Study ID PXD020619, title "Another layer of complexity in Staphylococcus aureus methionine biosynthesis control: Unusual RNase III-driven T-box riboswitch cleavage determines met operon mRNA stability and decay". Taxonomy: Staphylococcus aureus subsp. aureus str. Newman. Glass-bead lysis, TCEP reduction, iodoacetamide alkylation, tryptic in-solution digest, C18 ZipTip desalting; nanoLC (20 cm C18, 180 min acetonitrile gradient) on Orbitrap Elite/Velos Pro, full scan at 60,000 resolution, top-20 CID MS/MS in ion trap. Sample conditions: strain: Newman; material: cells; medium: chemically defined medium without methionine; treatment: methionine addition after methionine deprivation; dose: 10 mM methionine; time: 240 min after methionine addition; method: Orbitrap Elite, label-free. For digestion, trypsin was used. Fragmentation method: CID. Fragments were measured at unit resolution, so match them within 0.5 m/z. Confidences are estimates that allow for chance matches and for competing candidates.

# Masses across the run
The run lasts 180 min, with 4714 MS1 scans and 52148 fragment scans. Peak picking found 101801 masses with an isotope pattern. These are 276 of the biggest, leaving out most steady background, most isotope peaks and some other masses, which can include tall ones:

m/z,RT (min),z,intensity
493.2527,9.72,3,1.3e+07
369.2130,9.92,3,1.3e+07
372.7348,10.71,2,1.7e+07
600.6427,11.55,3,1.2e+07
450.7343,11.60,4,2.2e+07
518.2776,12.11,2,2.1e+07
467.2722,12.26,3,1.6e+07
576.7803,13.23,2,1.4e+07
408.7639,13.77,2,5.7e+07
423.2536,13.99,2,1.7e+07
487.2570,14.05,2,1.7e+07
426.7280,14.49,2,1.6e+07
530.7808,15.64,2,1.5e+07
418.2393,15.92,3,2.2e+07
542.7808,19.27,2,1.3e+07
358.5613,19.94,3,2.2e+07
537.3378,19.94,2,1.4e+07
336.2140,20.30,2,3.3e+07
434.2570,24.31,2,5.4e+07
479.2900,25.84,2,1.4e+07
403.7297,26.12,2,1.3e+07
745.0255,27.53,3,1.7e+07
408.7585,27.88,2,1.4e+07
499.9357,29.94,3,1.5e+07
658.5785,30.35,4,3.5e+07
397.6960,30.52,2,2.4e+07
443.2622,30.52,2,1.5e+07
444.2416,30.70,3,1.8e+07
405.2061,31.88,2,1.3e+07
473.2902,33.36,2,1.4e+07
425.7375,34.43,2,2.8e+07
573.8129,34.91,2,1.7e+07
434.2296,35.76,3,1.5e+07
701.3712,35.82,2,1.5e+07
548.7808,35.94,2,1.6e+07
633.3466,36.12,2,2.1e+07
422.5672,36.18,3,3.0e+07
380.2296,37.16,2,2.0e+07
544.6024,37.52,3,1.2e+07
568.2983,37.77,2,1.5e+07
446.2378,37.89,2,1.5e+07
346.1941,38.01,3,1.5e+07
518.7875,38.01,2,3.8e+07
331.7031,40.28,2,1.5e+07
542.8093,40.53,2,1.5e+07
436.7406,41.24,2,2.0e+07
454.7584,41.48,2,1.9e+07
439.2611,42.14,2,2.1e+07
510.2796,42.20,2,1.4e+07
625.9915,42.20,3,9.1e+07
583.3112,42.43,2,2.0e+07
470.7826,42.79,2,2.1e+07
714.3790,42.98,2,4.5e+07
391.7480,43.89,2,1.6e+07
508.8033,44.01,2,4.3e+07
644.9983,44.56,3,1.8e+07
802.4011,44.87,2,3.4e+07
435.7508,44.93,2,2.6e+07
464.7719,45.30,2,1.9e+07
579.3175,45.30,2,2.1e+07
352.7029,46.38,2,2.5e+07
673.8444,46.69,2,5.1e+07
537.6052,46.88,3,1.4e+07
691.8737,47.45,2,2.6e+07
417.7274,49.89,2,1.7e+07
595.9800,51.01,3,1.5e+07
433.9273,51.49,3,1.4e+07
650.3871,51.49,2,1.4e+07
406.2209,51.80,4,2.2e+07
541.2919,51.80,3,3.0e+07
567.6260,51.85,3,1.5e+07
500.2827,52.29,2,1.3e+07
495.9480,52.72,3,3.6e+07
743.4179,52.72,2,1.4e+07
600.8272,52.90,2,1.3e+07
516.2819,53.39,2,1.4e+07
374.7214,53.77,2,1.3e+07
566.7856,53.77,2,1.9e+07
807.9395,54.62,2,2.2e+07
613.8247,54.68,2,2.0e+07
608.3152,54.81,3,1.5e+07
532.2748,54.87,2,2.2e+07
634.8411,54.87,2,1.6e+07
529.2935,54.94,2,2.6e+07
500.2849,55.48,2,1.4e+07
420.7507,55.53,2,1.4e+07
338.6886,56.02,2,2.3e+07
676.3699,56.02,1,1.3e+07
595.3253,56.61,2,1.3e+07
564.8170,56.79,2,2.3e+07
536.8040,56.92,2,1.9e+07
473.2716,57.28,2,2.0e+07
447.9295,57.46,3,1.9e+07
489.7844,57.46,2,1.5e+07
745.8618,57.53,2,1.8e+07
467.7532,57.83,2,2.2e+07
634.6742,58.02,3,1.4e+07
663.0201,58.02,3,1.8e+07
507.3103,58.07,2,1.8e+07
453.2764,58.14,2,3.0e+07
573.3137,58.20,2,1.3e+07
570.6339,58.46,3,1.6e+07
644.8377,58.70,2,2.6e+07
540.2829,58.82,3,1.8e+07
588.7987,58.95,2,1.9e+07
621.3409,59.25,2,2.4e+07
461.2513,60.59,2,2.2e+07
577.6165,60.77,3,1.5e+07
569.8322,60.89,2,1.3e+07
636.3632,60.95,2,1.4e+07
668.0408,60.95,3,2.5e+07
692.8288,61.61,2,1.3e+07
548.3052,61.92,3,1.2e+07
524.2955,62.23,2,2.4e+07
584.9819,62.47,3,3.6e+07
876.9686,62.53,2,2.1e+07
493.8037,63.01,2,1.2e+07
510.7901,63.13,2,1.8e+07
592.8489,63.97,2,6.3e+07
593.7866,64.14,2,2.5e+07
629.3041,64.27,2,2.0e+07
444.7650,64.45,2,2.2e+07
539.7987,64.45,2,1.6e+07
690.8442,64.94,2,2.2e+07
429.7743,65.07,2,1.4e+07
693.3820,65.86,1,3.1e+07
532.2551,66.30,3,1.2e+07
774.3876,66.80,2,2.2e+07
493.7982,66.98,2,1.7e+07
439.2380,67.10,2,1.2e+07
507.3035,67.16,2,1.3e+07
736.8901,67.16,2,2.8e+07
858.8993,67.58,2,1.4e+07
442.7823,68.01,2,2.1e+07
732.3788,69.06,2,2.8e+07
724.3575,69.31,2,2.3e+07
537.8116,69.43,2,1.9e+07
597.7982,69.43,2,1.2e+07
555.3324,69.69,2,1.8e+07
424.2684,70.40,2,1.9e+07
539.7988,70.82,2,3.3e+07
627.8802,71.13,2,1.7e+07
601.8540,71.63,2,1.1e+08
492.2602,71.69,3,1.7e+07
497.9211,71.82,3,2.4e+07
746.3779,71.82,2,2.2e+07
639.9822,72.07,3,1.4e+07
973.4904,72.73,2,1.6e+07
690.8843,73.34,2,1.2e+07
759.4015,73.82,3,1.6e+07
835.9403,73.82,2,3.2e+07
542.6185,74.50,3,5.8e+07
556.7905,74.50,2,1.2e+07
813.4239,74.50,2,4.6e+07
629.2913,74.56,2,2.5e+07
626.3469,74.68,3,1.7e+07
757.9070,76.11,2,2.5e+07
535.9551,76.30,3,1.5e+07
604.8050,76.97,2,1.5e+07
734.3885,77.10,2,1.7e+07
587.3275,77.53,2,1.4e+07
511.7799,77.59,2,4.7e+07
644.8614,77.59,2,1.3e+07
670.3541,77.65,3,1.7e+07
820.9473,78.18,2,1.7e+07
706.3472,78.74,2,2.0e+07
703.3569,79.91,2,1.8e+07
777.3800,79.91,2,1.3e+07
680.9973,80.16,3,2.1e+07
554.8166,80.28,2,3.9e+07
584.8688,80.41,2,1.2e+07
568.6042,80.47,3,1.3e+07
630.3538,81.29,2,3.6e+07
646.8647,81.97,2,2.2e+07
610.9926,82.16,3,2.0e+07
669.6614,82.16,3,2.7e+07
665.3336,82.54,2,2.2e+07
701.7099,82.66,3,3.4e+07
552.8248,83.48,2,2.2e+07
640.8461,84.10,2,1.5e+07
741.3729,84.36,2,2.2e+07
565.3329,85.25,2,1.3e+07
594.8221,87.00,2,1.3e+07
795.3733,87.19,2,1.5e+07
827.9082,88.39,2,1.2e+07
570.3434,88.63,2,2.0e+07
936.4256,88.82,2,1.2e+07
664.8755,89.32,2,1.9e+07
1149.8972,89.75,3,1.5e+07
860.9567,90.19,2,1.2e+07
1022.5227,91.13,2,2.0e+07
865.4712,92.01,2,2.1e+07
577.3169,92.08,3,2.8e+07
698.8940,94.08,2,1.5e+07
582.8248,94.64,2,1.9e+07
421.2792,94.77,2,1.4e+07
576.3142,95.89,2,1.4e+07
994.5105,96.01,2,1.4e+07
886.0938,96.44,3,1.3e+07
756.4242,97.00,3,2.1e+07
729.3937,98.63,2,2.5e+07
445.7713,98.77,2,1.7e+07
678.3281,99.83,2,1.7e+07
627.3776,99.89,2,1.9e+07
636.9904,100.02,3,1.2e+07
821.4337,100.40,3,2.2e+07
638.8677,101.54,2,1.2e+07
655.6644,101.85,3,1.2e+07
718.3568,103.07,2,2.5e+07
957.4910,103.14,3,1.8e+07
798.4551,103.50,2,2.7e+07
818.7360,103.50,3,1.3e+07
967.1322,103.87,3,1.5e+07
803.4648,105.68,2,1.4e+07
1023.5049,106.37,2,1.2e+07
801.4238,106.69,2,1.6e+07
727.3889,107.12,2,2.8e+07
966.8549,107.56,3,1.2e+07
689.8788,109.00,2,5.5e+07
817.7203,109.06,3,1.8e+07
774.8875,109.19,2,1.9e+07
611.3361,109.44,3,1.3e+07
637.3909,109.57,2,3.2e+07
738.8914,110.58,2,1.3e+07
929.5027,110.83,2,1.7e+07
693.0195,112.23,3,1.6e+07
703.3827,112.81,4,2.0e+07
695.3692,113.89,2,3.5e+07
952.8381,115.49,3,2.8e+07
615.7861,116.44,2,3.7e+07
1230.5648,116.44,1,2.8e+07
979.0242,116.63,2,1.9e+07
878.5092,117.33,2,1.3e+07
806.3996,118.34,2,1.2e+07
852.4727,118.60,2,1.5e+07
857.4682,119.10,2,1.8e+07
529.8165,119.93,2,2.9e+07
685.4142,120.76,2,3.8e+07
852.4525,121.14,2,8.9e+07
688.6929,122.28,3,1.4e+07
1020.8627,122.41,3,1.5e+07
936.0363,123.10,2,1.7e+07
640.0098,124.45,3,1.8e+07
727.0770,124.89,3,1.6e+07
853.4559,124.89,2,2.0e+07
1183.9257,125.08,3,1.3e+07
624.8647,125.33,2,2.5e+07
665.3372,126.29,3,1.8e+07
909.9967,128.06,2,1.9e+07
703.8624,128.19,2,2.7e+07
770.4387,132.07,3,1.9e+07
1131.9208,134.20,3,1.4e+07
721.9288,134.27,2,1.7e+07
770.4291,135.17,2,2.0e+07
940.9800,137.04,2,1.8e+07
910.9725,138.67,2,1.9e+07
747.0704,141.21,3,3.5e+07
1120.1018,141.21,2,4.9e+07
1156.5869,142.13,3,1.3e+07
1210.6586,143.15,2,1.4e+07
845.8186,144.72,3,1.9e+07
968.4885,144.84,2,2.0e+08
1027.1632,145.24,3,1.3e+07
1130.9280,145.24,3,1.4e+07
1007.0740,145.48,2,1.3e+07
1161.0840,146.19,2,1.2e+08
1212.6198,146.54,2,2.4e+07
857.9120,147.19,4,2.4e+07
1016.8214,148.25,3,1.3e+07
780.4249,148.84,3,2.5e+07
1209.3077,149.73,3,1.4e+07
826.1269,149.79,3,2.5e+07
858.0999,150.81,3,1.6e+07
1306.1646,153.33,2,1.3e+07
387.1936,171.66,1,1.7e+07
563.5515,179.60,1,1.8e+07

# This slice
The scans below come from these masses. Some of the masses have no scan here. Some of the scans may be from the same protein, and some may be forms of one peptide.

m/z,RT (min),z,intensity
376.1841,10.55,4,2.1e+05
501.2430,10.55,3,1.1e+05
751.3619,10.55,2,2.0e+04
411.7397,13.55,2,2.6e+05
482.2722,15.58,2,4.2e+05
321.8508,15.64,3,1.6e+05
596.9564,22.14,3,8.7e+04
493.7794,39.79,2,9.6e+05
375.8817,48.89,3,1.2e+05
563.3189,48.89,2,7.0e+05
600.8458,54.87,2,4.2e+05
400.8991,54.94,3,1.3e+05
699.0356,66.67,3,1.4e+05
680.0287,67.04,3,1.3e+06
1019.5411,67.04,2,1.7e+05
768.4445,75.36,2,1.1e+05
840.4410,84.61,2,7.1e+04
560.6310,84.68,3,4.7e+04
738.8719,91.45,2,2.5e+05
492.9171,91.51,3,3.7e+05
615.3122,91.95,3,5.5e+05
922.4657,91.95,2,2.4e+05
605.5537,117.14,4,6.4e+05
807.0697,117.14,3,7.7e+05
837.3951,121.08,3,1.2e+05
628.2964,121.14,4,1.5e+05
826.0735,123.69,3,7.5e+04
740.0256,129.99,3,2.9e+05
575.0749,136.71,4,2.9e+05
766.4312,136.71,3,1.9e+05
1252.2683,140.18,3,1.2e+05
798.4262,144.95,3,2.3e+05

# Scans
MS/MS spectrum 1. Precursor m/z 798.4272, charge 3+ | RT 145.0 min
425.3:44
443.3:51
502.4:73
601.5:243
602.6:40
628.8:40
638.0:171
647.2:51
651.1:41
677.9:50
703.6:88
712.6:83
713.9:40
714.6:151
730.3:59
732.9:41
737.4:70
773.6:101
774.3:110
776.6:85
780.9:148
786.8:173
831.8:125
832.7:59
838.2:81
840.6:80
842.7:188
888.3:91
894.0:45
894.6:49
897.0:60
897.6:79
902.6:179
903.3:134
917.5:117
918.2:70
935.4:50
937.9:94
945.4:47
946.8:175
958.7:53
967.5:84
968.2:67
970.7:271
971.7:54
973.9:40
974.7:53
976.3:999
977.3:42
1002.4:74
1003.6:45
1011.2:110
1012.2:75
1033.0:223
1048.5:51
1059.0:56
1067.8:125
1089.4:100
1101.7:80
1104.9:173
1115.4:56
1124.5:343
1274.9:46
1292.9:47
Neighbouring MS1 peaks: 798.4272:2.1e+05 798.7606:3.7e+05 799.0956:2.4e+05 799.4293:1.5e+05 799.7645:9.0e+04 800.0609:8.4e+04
Explained peaks: b4-H2O 425.3, b4 443.3, y4 502.4, y5 601.5, y5 isotope 602.6, b11-H2O++ 638.0, b12-H2O++ 703.6, b12++ 712.6, y6 714.6, y13++ 773.6, b13++ 776.6, b14-H2O++ 831.8, y14++ 838.2, b14++ 840.6, y7 842.7, b15-H2O++ 888.3, b15++ 897.0, y15++ 902.6, b8-H2O 917.5, b16++ 946.8, y8 970.7, y8 isotope 971.7, y16++ 976.3, b17++ 1011.2, y17++ 1033.0, b18++ 1067.8, y18++ 1089.4, y9 1101.7, b19++ 1124.5, b11 1292.9
Ranking:
  ESLIFEESKQTMQQLVEIIK [confident]

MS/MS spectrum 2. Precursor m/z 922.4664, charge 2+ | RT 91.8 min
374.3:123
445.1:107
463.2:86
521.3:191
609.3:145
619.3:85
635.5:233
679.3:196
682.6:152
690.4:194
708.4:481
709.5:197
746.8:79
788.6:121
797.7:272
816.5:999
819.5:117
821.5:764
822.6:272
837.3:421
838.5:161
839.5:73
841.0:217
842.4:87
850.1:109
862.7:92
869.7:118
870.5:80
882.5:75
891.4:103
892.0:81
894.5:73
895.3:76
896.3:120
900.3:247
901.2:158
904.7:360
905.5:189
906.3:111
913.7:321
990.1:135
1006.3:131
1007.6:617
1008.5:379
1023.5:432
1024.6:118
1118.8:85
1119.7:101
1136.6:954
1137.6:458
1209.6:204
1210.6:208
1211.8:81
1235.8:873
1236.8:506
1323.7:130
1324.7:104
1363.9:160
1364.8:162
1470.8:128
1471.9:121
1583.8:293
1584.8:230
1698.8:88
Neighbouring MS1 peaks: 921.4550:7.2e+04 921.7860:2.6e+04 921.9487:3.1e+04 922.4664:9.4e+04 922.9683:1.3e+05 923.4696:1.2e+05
Explained peaks: y3 374.3, b4-H2O 463.2, y4 521.3, b5 609.3, y5 635.5, y11++ 682.6, b6-H2O 690.4, b6 708.4, b6 isotope 709.5, y12++ 746.8, y13-H2O++ 788.6, y13++ 797.7, y6 821.5, y6 isotope 822.6, b7 837.3, b7 isotope 838.5, parent-H2O++ 913.7, y8 1007.6, y8 isotope 1008.5, b9 1023.5, b9 isotope 1024.6, y9 1136.6, y9 isotope 1137.6, b10 1209.6, y10 1235.8, y10 isotope 1236.8, b11 1323.7, b11 isotope 1324.7, y11 1363.9, y11 isotope 1364.8, b12 1470.8, b12 isotope 1471.9, b13 1583.8, b13 isotope 1584.8
Ranking:
  YSTEKVESVWNFINK [confident]

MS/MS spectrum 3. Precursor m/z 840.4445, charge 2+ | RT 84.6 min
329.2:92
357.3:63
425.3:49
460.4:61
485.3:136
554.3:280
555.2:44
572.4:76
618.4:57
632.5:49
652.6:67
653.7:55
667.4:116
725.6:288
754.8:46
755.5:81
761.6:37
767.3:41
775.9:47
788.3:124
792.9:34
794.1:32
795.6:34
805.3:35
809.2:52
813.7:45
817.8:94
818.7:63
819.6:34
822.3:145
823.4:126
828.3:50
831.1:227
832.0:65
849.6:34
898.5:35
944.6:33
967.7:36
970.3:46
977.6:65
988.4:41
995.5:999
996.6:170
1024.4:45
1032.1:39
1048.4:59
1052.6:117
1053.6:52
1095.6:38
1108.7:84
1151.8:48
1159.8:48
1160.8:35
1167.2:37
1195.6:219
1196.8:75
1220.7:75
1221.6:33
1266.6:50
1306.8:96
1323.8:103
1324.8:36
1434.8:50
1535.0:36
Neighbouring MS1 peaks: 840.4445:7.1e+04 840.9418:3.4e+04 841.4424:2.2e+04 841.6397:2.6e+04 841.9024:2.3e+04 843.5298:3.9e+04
Explained peaks: a2 329.2, b2 357.3, y4 460.4, b3 485.3, b4-H2O 554.3, b4-H2O isotope 555.2, b4 572.4, y6 632.5, b5-H2O 667.4, y13++ 755.5, y7 761.6, y8 898.5, y9-H2O 977.6, y9 995.5, y9 isotope 996.6, y10 1108.7, y11 1195.6, y11 isotope 1196.8, b10 1220.7, b10 isotope 1221.6, y12-NH3 1306.8, y12 1323.8, y12 isotope 1324.8, b12 1434.8
Ranking:
  (+57.02)-IWQSLPHEGDTIVK [fairly confident]

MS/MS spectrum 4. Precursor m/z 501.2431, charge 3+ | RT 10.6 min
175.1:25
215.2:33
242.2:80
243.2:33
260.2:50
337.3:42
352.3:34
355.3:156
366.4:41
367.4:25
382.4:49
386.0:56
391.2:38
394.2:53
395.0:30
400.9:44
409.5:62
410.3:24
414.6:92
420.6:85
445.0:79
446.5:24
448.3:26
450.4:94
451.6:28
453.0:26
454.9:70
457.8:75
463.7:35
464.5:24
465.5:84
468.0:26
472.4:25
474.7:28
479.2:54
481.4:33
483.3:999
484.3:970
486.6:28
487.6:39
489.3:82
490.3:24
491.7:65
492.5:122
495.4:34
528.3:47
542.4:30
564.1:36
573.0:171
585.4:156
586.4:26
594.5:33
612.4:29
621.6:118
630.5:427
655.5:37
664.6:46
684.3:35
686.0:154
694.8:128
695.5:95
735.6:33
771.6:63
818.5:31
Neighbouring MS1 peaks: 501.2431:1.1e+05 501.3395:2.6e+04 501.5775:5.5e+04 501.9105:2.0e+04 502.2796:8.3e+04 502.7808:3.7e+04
Explained peaks: y1 175.1, a2 215.2, y3 391.2, y11+++ 420.6, b8-H2O++ 450.4, y4 528.3, y10++ 573.0, y5 585.4, y5 isotope 586.4, y11-H2O++ 621.6, y11++ 630.5, y6 684.3, y12-H2O++ 686.0, y12++ 694.8, b7 818.5
Ranking:
  IEDHVHSVGHSER [confident]

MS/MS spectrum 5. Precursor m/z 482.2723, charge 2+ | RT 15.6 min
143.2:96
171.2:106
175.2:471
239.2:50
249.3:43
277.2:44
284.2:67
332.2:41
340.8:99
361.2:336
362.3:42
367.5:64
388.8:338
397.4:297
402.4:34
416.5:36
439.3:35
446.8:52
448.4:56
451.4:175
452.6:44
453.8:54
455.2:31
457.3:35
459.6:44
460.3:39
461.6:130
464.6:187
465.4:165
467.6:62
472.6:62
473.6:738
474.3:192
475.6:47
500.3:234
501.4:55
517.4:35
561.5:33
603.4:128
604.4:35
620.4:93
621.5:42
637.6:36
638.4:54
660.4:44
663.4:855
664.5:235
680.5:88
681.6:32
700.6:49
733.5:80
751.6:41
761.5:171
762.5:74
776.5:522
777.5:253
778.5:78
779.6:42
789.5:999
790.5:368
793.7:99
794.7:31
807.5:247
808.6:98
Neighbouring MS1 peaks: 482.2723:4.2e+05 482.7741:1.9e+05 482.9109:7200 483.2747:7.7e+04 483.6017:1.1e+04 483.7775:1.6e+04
Explained peaks: a2 143.2, b2 171.2, y1 175.2, b3 284.2, y5++ 340.8, y3 361.2, y3 isotope 362.3, y6++ 397.4, y7++ 453.8, parent-H2O++ 473.6, y4-NH3 500.3, y4-NH3 isotope 501.4, y4 517.4, b5 603.4, b5 isotope 604.4, b6 660.4, y5-NH3 663.4, y5-NH3 isotope 664.5, y5 680.5, y5 isotope 681.6, a7 761.5, y6-NH3 776.5, y6-NH3 isotope 777.5, b7 789.5, b7 isotope 790.5
Ranking:
  GIIYRGER [confident]

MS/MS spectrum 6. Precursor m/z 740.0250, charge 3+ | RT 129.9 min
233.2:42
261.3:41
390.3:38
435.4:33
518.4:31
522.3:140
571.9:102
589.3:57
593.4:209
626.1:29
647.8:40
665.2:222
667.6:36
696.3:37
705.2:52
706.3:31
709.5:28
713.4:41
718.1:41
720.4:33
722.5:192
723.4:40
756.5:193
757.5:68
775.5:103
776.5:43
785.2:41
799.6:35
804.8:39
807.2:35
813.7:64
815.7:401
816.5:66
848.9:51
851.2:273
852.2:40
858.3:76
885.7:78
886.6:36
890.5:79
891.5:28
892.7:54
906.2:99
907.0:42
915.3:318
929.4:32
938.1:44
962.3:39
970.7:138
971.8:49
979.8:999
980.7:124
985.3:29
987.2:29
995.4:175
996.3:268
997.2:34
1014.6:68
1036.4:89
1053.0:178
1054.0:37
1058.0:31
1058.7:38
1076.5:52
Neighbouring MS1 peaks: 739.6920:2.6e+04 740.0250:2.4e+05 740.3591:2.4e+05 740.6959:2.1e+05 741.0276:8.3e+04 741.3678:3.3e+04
Explained peaks: a2 233.2, b2 261.3, b3 390.3, y3 435.4, b4 518.4, y4 522.3, y9++ 571.9, b5 589.3, y5 593.4, y10++ 665.2, b10++ 667.6, y11++ 722.5, y6 756.5, b6 775.5, b6 isotope 776.5, y12++ 815.7, b13++ 848.9, y13++ 851.2, b7 890.5, b7 isotope 891.5, y14-H2O++ 906.2, y14++ 915.3, y15-H2O++ 970.7, y15++ 979.8, y8 1014.6, y16++ 1036.4, b8 1076.5
Ranking:
  FLEQAWDWKEEYASFIR [confident]

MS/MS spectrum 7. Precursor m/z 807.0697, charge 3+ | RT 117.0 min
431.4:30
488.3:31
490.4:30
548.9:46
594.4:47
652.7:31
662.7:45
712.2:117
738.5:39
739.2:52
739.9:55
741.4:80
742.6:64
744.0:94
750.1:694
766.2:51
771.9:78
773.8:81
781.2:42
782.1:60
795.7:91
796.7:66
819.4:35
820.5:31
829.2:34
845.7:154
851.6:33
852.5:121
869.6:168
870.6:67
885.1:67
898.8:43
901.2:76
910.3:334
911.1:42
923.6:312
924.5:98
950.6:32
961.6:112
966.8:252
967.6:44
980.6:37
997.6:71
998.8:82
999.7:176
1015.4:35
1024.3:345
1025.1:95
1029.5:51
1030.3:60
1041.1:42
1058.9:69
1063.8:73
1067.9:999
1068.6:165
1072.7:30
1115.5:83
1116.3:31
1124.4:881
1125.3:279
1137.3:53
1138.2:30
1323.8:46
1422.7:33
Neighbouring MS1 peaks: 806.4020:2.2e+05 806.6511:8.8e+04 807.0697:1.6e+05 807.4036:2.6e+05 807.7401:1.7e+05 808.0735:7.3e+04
Explained peaks: y3 431.4, b5 488.3, y9++ 548.9, y4 594.4, b13++ or y18+++ 712.2, y5 741.4, y19+++ 750.1, y20+++ 773.8, y13++ or b15-H2O++ 795.7, y14++ 845.7, y7-NH3 852.5, y7 869.6, y7 isotope 870.6, y15++ 910.3, y16++ 966.8, y8 997.6, y17++ 1024.3, b19++ 1063.8, y18++ 1067.9, y19-NH3++ or y19-H2O++ 1115.5, y19++ 1124.4, b20++ 1137.3, b12 1323.8, b13 1422.7
Ranking:
  TALSDIEVIHEDVQGAFYHFK [confident]

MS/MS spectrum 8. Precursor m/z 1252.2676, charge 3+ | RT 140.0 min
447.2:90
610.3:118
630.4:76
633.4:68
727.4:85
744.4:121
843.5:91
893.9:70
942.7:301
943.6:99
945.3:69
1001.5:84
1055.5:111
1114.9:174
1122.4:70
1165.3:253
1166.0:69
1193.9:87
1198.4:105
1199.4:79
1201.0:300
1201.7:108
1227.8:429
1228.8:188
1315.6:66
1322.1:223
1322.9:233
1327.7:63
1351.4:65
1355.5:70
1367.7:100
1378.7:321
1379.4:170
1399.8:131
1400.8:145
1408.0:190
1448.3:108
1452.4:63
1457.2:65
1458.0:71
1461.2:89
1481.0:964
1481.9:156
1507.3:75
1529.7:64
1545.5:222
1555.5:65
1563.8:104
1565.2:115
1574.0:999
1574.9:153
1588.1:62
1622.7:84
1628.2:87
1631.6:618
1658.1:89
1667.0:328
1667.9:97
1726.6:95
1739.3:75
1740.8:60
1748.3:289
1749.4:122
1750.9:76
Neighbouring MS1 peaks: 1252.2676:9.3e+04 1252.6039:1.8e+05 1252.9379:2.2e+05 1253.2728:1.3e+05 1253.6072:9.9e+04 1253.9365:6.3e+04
Explained peaks: b5 610.3, y5 630.4, y6-NH3 727.4, y6 744.4, y7 843.5, y8 942.7, y8 isotope 943.6, y20++ 1114.9, b20++ 1122.4, y21++ 1165.3, b22-H2O++ or y33+++ 1198.4, y22++ 1201.0, y11 1227.8, y11 isotope 1228.8, y24++ 1322.1, a12 1327.7, y25++ 1378.7, y13 1399.8, b32++ 1726.6
Ranking:
  YPYADGEGFIEIATTRPETMLGDTAIVVNPNDER [fairly confident]

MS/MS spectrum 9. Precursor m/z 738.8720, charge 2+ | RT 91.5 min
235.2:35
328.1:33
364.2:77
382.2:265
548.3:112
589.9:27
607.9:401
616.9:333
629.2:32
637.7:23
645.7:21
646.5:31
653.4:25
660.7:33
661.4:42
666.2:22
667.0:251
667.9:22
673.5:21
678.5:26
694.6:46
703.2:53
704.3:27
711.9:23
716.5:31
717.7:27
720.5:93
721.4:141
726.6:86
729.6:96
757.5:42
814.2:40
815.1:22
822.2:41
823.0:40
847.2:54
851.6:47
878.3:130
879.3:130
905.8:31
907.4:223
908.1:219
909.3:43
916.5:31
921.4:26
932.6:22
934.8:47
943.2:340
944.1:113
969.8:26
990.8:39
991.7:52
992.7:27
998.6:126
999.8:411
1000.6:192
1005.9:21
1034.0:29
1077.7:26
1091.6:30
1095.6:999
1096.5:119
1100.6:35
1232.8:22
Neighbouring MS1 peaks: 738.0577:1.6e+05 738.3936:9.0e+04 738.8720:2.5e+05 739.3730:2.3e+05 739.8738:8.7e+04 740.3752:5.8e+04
Explained peaks: b3-H2O 364.2, b3 382.2, y9++ 548.3, y10-H2O++ 607.9, y10++ 616.9, y11++ 673.5, y6 720.5, b6 757.5, y7 851.6, y8 998.6, y9 1095.6, y9 isotope 1096.5, b9 1100.6, y10 1232.8
Ranking:
  MLHPFMPFVTEK [confident]

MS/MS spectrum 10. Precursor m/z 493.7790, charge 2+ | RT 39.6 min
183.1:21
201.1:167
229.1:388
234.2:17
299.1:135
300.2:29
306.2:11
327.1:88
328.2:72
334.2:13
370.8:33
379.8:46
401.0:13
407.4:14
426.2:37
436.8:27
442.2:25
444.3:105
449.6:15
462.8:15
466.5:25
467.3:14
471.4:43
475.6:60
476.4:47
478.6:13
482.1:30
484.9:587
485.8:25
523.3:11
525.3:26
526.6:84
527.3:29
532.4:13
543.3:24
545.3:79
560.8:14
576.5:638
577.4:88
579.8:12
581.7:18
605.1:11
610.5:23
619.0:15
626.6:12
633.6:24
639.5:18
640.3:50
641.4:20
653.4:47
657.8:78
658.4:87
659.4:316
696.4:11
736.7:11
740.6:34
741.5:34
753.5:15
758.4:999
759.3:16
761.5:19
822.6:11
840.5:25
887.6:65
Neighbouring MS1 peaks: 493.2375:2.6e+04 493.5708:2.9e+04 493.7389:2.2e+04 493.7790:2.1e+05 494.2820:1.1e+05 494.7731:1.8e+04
Explained peaks: a2 201.1, b2 229.1, b3 328.2, y7++ 379.8, y4-H2O 426.2, b4 442.2, y4 444.3, parent-H2O++ 484.9, b5-H2O 525.3, y5-H2O 527.3, b5 543.3, y5 545.3, b6 640.3, y6 659.4, y7 758.4, y7 isotope 759.3, b8 840.5, y8 887.6
Ranking:
  VEVNTPLSK [confident]

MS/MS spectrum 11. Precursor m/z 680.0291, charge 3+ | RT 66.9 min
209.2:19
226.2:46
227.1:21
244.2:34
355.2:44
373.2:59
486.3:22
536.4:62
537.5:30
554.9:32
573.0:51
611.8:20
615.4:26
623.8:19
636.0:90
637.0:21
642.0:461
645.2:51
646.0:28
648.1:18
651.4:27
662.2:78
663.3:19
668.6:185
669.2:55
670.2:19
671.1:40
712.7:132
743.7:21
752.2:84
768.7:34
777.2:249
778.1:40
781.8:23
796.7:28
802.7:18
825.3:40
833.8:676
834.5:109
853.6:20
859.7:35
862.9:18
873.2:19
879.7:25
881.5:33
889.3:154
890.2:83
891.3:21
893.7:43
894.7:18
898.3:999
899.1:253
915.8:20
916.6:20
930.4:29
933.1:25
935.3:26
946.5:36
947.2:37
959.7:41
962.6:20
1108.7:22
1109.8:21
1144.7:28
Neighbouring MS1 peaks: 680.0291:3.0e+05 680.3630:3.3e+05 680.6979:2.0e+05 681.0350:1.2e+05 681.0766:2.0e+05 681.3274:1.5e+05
Explained peaks: b2-H2O 226.2, b2 244.2, b4 486.3, y4 536.4, y4 isotope 537.5, y9++ 554.9, b5 615.4, y16+++ 642.0, y5 651.4, y11++ 662.2, y12++ 712.7, b13++ 752.2, y13++ 777.2, y14++ or b14++ 833.8, y7 893.7, y7 isotope 894.7, y15++ 898.3, b8 930.4, b16++ 946.5, y9 1108.7
Ranking:
  DKEIETTLSQNKDYLIK [confident]

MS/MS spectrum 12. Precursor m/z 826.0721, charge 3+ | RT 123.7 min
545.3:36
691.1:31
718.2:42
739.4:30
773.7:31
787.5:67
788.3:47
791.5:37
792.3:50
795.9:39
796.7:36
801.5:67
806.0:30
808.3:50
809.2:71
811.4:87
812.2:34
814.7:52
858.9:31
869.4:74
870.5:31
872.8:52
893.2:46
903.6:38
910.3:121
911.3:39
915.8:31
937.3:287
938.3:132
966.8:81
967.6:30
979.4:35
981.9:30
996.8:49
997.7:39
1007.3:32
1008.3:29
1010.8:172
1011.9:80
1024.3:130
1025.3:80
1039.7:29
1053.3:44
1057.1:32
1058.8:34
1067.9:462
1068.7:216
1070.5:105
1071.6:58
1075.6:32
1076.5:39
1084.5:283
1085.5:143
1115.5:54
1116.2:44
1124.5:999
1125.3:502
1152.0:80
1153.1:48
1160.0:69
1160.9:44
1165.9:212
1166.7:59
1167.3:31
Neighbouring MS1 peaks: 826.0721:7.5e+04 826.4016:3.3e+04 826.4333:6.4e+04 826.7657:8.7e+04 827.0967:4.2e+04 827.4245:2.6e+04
Compared with scan 7, the neutral mass is about 57.01 Da heavier. Shared peaks include scan 7's y7, y15++, y16++, y17++, y18++ and y19++. Moved by the same mass, divided by the ion's charge: that scan's b5 to 545.3, b20++ to 1165.9.
Explained peaks: b5 545.3, y7 869.4, y7 isotope 870.5, y15++ 910.3, y16++ 966.8, y17++ 1024.3, y18++ 1067.9, y19++ 1124.5, b20++ 1165.9
Ranking:
  (+57.02)-TALSDIEVIHEDVQGAFYHFK [leaning]

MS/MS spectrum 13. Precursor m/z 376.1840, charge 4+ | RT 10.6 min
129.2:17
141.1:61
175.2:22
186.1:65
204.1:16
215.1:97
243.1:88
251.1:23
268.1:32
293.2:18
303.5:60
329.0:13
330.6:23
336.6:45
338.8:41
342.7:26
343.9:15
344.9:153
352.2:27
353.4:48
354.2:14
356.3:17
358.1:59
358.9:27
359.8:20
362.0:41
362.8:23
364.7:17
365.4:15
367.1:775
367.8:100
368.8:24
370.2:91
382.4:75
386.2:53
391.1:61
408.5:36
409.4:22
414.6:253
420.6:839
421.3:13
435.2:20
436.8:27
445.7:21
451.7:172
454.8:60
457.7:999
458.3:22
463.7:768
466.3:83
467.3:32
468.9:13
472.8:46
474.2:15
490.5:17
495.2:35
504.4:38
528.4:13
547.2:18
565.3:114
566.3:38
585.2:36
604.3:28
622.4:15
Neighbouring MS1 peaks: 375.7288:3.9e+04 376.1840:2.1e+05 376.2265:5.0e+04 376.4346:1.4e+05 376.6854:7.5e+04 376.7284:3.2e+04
Same neutral mass as scan 4, in a different charge state and at about the same time. Recurring here: that scan's y1, y3, y5 and y11+++.
Explained peaks: y1 175.2, a2 215.1, b2 243.1, y6++ 342.7, b3 358.1, y7++ 386.2, y3 391.1, y11-H2O+++ 414.6, y11+++ 420.6, y8++ 454.8, y12+++ 463.7, b4 495.2, y9++ 504.4, y5 585.2
Ranking:
  IEDHVHSVGHSER [confident]

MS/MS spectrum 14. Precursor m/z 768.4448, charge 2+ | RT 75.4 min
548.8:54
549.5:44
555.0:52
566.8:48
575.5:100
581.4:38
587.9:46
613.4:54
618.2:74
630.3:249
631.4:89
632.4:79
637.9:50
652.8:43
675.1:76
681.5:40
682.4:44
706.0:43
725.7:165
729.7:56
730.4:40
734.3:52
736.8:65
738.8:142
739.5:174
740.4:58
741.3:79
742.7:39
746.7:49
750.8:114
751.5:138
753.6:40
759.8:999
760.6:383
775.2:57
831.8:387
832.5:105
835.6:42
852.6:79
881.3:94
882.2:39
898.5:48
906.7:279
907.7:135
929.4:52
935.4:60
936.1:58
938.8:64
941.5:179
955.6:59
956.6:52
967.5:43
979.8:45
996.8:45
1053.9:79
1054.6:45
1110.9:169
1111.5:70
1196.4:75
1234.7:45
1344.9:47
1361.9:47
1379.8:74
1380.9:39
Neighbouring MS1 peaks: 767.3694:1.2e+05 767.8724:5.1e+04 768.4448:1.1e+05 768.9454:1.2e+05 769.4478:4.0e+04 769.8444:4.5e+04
Explained peaks: b10++ 575.5, y5 581.4, b5-NH3 613.4, b5 630.3, b5 isotope 631.4, parent-H2O++ 759.8, y8 906.7, y8 isotope 907.7, b8 955.6, b12-NH3 1344.9, y12 1379.8, y12 isotope 1380.9
Ranking:
  RPFNDVLLHGLVR [confident]

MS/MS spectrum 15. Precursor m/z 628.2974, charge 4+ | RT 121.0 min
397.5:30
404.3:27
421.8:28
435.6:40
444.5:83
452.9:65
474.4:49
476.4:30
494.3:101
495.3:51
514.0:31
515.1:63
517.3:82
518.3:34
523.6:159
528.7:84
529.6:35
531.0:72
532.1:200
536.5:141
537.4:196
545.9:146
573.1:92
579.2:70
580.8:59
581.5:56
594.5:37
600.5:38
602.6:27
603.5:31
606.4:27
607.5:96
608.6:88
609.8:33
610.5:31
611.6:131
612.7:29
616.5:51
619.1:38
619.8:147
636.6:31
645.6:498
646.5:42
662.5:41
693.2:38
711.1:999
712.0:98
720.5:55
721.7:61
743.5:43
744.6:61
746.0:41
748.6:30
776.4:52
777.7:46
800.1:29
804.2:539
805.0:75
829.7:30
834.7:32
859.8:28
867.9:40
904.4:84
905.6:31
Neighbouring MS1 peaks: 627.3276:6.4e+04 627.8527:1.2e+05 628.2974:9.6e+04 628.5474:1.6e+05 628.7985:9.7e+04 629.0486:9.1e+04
Explained peaks: y12+++ 536.5, b8++ 545.9, b9++ 611.6, y10++ 645.6, y11++ 711.1, b6 776.4, y12++ 804.2, b7 904.4, b7 isotope 905.6
Ranking:
  FEHTFNQWMENIRDWTISR [confident]

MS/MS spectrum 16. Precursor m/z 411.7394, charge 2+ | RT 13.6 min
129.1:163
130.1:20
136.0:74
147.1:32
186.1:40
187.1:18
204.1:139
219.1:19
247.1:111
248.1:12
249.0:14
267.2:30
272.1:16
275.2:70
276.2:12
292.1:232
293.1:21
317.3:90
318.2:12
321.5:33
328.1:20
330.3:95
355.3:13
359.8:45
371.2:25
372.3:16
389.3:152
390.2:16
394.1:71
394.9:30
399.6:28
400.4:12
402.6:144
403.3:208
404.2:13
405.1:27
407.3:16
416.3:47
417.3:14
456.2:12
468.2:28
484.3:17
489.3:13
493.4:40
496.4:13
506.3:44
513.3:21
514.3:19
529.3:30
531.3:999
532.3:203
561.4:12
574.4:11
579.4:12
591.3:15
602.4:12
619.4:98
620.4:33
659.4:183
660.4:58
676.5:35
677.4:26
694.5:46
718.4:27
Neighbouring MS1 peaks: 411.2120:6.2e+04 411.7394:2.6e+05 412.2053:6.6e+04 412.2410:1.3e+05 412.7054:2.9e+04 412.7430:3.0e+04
Explained peaks: y1-H2O 129.1, y1 147.1, y2-H2O 186.1, y2 204.1, b2-NH3 275.2, b2 292.1, y3 317.3, y6++ 330.3, b3-H2O 389.3, parent-H2O++ 402.6, y4 416.3, y4 isotope 417.3, b4 506.3, y5-H2O 513.3, y5 531.3, y5 isotope 532.3, b5 619.4, b5 isotope 620.4, y6 659.4, y6 isotope 660.4, b6 676.5
Ranking:
  YKDVIGK [confident]

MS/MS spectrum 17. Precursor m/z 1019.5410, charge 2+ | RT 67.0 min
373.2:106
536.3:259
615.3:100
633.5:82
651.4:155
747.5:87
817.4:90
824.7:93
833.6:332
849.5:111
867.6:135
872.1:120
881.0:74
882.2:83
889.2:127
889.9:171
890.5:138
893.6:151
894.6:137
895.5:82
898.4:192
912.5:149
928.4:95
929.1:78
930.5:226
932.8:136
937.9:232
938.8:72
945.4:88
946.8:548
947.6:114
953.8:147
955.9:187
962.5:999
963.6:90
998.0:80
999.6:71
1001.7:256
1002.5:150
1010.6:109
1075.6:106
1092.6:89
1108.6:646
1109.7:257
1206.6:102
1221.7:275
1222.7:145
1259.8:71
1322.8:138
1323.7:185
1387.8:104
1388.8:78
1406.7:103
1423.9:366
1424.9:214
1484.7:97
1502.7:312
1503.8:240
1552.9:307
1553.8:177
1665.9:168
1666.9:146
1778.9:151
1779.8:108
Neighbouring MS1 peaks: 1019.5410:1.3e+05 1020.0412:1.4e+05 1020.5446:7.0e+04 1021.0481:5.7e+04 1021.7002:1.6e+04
Same neutral mass as scan 11, in a different charge state and at about the same time. Recurring here: scan 11's b5, b8, b16++, y4, y5, y7 and y9.
Explained peaks: b3 or y3 373.2, y4 536.3, b5 615.3, y5-H2O 633.5, y5 651.4, b7 817.4, y14++ or b14++ 833.6, b15-H2O++ 881.0, y7 893.6, b8-H2O 912.5, b8 930.5, b16++ 946.8, y16++ 962.5, b9-H2O 999.6, parent-H2O++ 1010.6, y9 1108.6, y9 isotope 1109.7, y10 1221.7, y10 isotope 1222.7, b11 1259.8, y11 1322.8, b12 1387.8, b12 isotope 1388.8, y12 1423.9, y12 isotope 1424.9, b13-H2O 1484.7, b13 1502.7, b13 isotope 1503.8, y13 1552.9, y13 isotope 1553.8, y14 1665.9, y14 isotope 1666.9, b15 1778.9, b15 isotope 1779.8
Ranking:
  DKEIETTLSQNKDYLIK [confident]

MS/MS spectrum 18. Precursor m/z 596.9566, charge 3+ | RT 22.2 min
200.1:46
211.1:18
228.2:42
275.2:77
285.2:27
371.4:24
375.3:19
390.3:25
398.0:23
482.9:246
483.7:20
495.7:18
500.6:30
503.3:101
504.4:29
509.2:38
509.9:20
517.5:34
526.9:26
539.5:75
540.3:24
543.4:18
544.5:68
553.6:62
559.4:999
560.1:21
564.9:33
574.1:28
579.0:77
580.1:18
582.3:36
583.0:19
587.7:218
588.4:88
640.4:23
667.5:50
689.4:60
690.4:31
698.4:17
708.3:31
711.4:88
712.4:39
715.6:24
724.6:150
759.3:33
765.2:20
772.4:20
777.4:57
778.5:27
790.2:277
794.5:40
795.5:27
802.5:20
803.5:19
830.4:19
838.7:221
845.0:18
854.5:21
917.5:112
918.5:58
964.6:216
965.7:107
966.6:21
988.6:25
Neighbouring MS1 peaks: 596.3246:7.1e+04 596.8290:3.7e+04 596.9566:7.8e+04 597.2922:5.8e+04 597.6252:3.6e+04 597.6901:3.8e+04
Explained peaks: b2 211.1, y4 503.3, y4 isotope 504.4, y8++ 509.2, y14+++ 559.4, y11++ 667.5, y12++ 724.6, y6 759.3, b7 772.4, y13++ 790.2, y14++ 838.7
Ranking:
  IPMNSNDEEQKQVTR [confident]

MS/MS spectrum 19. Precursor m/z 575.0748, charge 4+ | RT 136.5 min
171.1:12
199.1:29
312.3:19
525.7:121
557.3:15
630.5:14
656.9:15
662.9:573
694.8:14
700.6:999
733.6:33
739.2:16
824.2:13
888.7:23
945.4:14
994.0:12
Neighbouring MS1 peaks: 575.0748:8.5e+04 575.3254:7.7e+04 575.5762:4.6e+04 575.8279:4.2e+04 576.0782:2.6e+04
Explained peaks: b2 199.1, b3 312.3, b10++ 525.7, y17+++ 662.9, y18+++ 700.6, y19+++ 733.6, y15++ 888.7
Ranking:
  VVLPLEGLIDMDKEISRLEK [fairly confident]

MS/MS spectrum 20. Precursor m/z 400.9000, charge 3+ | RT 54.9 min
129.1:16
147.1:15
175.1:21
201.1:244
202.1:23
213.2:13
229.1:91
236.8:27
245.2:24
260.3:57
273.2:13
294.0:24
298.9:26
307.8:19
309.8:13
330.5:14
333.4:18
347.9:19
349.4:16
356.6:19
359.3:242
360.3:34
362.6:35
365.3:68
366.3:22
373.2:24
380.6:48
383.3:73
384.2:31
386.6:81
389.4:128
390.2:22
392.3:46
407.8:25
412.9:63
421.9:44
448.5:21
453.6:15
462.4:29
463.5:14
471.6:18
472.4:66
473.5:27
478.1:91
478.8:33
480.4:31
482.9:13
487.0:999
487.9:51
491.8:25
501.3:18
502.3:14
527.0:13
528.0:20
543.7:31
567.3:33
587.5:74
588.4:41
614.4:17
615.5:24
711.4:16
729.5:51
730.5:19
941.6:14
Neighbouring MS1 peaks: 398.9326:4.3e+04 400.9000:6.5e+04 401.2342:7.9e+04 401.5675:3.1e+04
Explained peaks: a2 201.1, b2 229.1, y4++ 236.8, y2 260.3, y3 359.3, y3 isotope 360.3, b6++ 365.3, b7++ 421.9, y4 472.4, y4 isotope 473.5, y8-H2O++ or y8-NH3++ 478.1, y8++ 487.0, y5 587.5, b6 729.5, b6 isotope 730.5
Ranking:
  DLKEQDLVIK [confident]

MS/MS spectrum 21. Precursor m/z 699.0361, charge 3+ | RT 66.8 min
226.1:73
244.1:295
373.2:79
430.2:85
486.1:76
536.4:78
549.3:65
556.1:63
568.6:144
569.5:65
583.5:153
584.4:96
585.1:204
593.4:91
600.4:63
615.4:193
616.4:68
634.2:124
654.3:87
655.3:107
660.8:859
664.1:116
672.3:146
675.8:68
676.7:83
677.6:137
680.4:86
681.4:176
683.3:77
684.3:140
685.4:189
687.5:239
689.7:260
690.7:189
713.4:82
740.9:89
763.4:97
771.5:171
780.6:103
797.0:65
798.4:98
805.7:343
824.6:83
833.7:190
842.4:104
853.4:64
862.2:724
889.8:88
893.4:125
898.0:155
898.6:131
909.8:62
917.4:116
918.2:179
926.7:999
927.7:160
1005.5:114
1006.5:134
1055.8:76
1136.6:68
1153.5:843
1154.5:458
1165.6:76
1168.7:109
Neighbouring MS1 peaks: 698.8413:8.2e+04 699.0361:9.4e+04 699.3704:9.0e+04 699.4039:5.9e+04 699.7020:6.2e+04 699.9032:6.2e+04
Explained peaks: none made
Ranking: not identified

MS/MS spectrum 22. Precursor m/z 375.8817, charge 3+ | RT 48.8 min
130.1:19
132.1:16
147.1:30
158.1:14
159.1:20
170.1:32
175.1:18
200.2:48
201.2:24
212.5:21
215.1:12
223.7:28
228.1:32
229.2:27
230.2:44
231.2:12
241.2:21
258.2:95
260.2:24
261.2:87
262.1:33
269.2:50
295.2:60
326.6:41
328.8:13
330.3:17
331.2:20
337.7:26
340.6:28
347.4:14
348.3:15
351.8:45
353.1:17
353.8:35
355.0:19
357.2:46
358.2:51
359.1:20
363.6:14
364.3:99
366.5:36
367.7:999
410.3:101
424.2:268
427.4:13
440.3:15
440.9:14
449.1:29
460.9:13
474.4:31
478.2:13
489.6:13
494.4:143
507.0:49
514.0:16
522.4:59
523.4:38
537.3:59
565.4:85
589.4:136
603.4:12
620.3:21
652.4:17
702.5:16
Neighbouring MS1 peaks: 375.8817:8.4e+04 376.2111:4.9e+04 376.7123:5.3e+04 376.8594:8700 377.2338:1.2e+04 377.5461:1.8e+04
Explained peaks: y1 147.1, a2 200.2, y2 261.2, y4++ 269.2, b5++ 295.2, b6++ 351.8, b3-H2O 357.2, b3-NH3 358.2, y6-H2O++ or y6-NH3++ 367.7, y3 424.2, b4 474.4, y4 537.3, b5 589.4
Ranking:
  KVFVDLYNK [confident]

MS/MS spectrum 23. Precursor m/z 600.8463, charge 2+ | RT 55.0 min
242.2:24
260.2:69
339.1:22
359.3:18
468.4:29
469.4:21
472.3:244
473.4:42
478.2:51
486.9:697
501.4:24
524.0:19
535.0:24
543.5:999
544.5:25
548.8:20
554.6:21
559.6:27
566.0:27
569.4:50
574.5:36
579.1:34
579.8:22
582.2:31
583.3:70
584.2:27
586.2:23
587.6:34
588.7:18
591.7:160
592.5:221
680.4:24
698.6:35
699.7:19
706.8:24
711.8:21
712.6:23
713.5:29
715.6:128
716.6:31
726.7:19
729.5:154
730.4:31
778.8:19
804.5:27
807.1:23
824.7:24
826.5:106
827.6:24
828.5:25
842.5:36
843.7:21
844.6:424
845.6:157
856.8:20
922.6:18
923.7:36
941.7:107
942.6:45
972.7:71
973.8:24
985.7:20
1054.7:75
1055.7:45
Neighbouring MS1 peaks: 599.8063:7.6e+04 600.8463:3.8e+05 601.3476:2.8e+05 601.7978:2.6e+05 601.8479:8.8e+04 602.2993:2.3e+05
The same neutral mass as scan 20, in a different charge state and at about the same time. Shared peaks include scan 20's b6, y2, y3, y4, y5 and y8++.
Explained peaks: y2 260.2, y3 359.3, b4-H2O 468.4, y4 472.3, y4 isotope 473.4, y8++ 486.9, y9++ 543.5, y5-H2O 569.4, y5 587.6, parent-H2O++ 591.7, y6-NH3 698.6, y6-NH3 isotope 699.7, y6 715.6, y6 isotope 716.6, b6 729.5, b6 isotope 730.4, b7 842.5, y7 844.6, y7 isotope 845.6, b8-H2O 923.7, b8 941.7, b8 isotope 942.6, y8 972.7, y8 isotope 973.8, b9 1054.7, b9 isotope 1055.7
Ranking:
  DLKEQDLVIK [confident]

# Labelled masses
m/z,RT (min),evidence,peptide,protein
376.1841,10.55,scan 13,IEDHVHSVGHSER,valS
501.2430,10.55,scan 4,IEDHVHSVGHSER,valS
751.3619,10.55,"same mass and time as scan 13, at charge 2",IEDHVHSVGHSER,valS
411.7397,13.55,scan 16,YKDVIGK,valS
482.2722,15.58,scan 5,GIIYRGER,valS
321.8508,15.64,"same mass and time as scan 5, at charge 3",GIIYRGER,valS
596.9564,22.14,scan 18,IPMNSNDEEQKQVTR,valS
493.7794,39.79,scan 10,VEVNTPLSK,valS
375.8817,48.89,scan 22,KVFVDLYNK,valS
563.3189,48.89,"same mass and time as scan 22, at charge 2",KVFVDLYNK,valS
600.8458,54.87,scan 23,DLKEQDLVIK,valS
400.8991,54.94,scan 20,DLKEQDLVIK,valS
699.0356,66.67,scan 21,unlabelled,-
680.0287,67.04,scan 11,DKEIETTLSQNKDYLIK,valS
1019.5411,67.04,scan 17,DKEIETTLSQNKDYLIK,valS
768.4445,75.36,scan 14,RPFNDVLLHGLVR,valS
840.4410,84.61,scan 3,(+57.02)-IWQSLPHEGDTIVK,valS
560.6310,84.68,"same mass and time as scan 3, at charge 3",(+57.02)-IWQSLPHEGDTIVK,valS
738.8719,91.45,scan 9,MLHPFMPFVTEK,valS
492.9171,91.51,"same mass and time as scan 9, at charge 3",MLHPFMPFVTEK,valS
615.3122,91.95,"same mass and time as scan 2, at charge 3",YSTEKVESVWNFINK,valS
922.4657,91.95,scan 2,YSTEKVESVWNFINK,valS
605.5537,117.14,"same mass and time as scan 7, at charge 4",TALSDIEVIHEDVQGAFYHFK,valS
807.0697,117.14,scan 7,TALSDIEVIHEDVQGAFYHFK,valS
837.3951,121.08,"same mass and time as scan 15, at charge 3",FEHTFNQWMENIRDWTISR,valS
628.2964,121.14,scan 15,FEHTFNQWMENIRDWTISR,valS
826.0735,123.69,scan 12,(+57.02)-TALSDIEVIHEDVQGAFYHFK (uncertain),"valS, if the peptide is right"
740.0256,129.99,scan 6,FLEQAWDWKEEYASFIR,valS
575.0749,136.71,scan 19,VVLPLEGLIDMDKEISRLEK,valS
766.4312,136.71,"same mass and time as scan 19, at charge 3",VVLPLEGLIDMDKEISRLEK,valS
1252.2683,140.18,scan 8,YPYADGEGFIEIATTRPETMLGDTAIVVNPNDER,valS
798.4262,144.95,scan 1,ESLIFEESKQTMQQLVEIIK,valS

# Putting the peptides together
- Scans 1, 2, 3, 4, 5, 6, 7, 8, 9, 10, 11, 13, 14, 15, 16, 17, 18, 19, 20, 22 and 23: 18 peptides of Valine--tRNA ligase (valS, A6QHJ8). These scans cover residues 111-127, 156-172, 182-243, 324-346, 387-405, 502-514, 559-573, 652-666, 679-704, 712-731, 738-746, 756-772 and 801-820 of its 876 residues. Scan 12 may belong here too.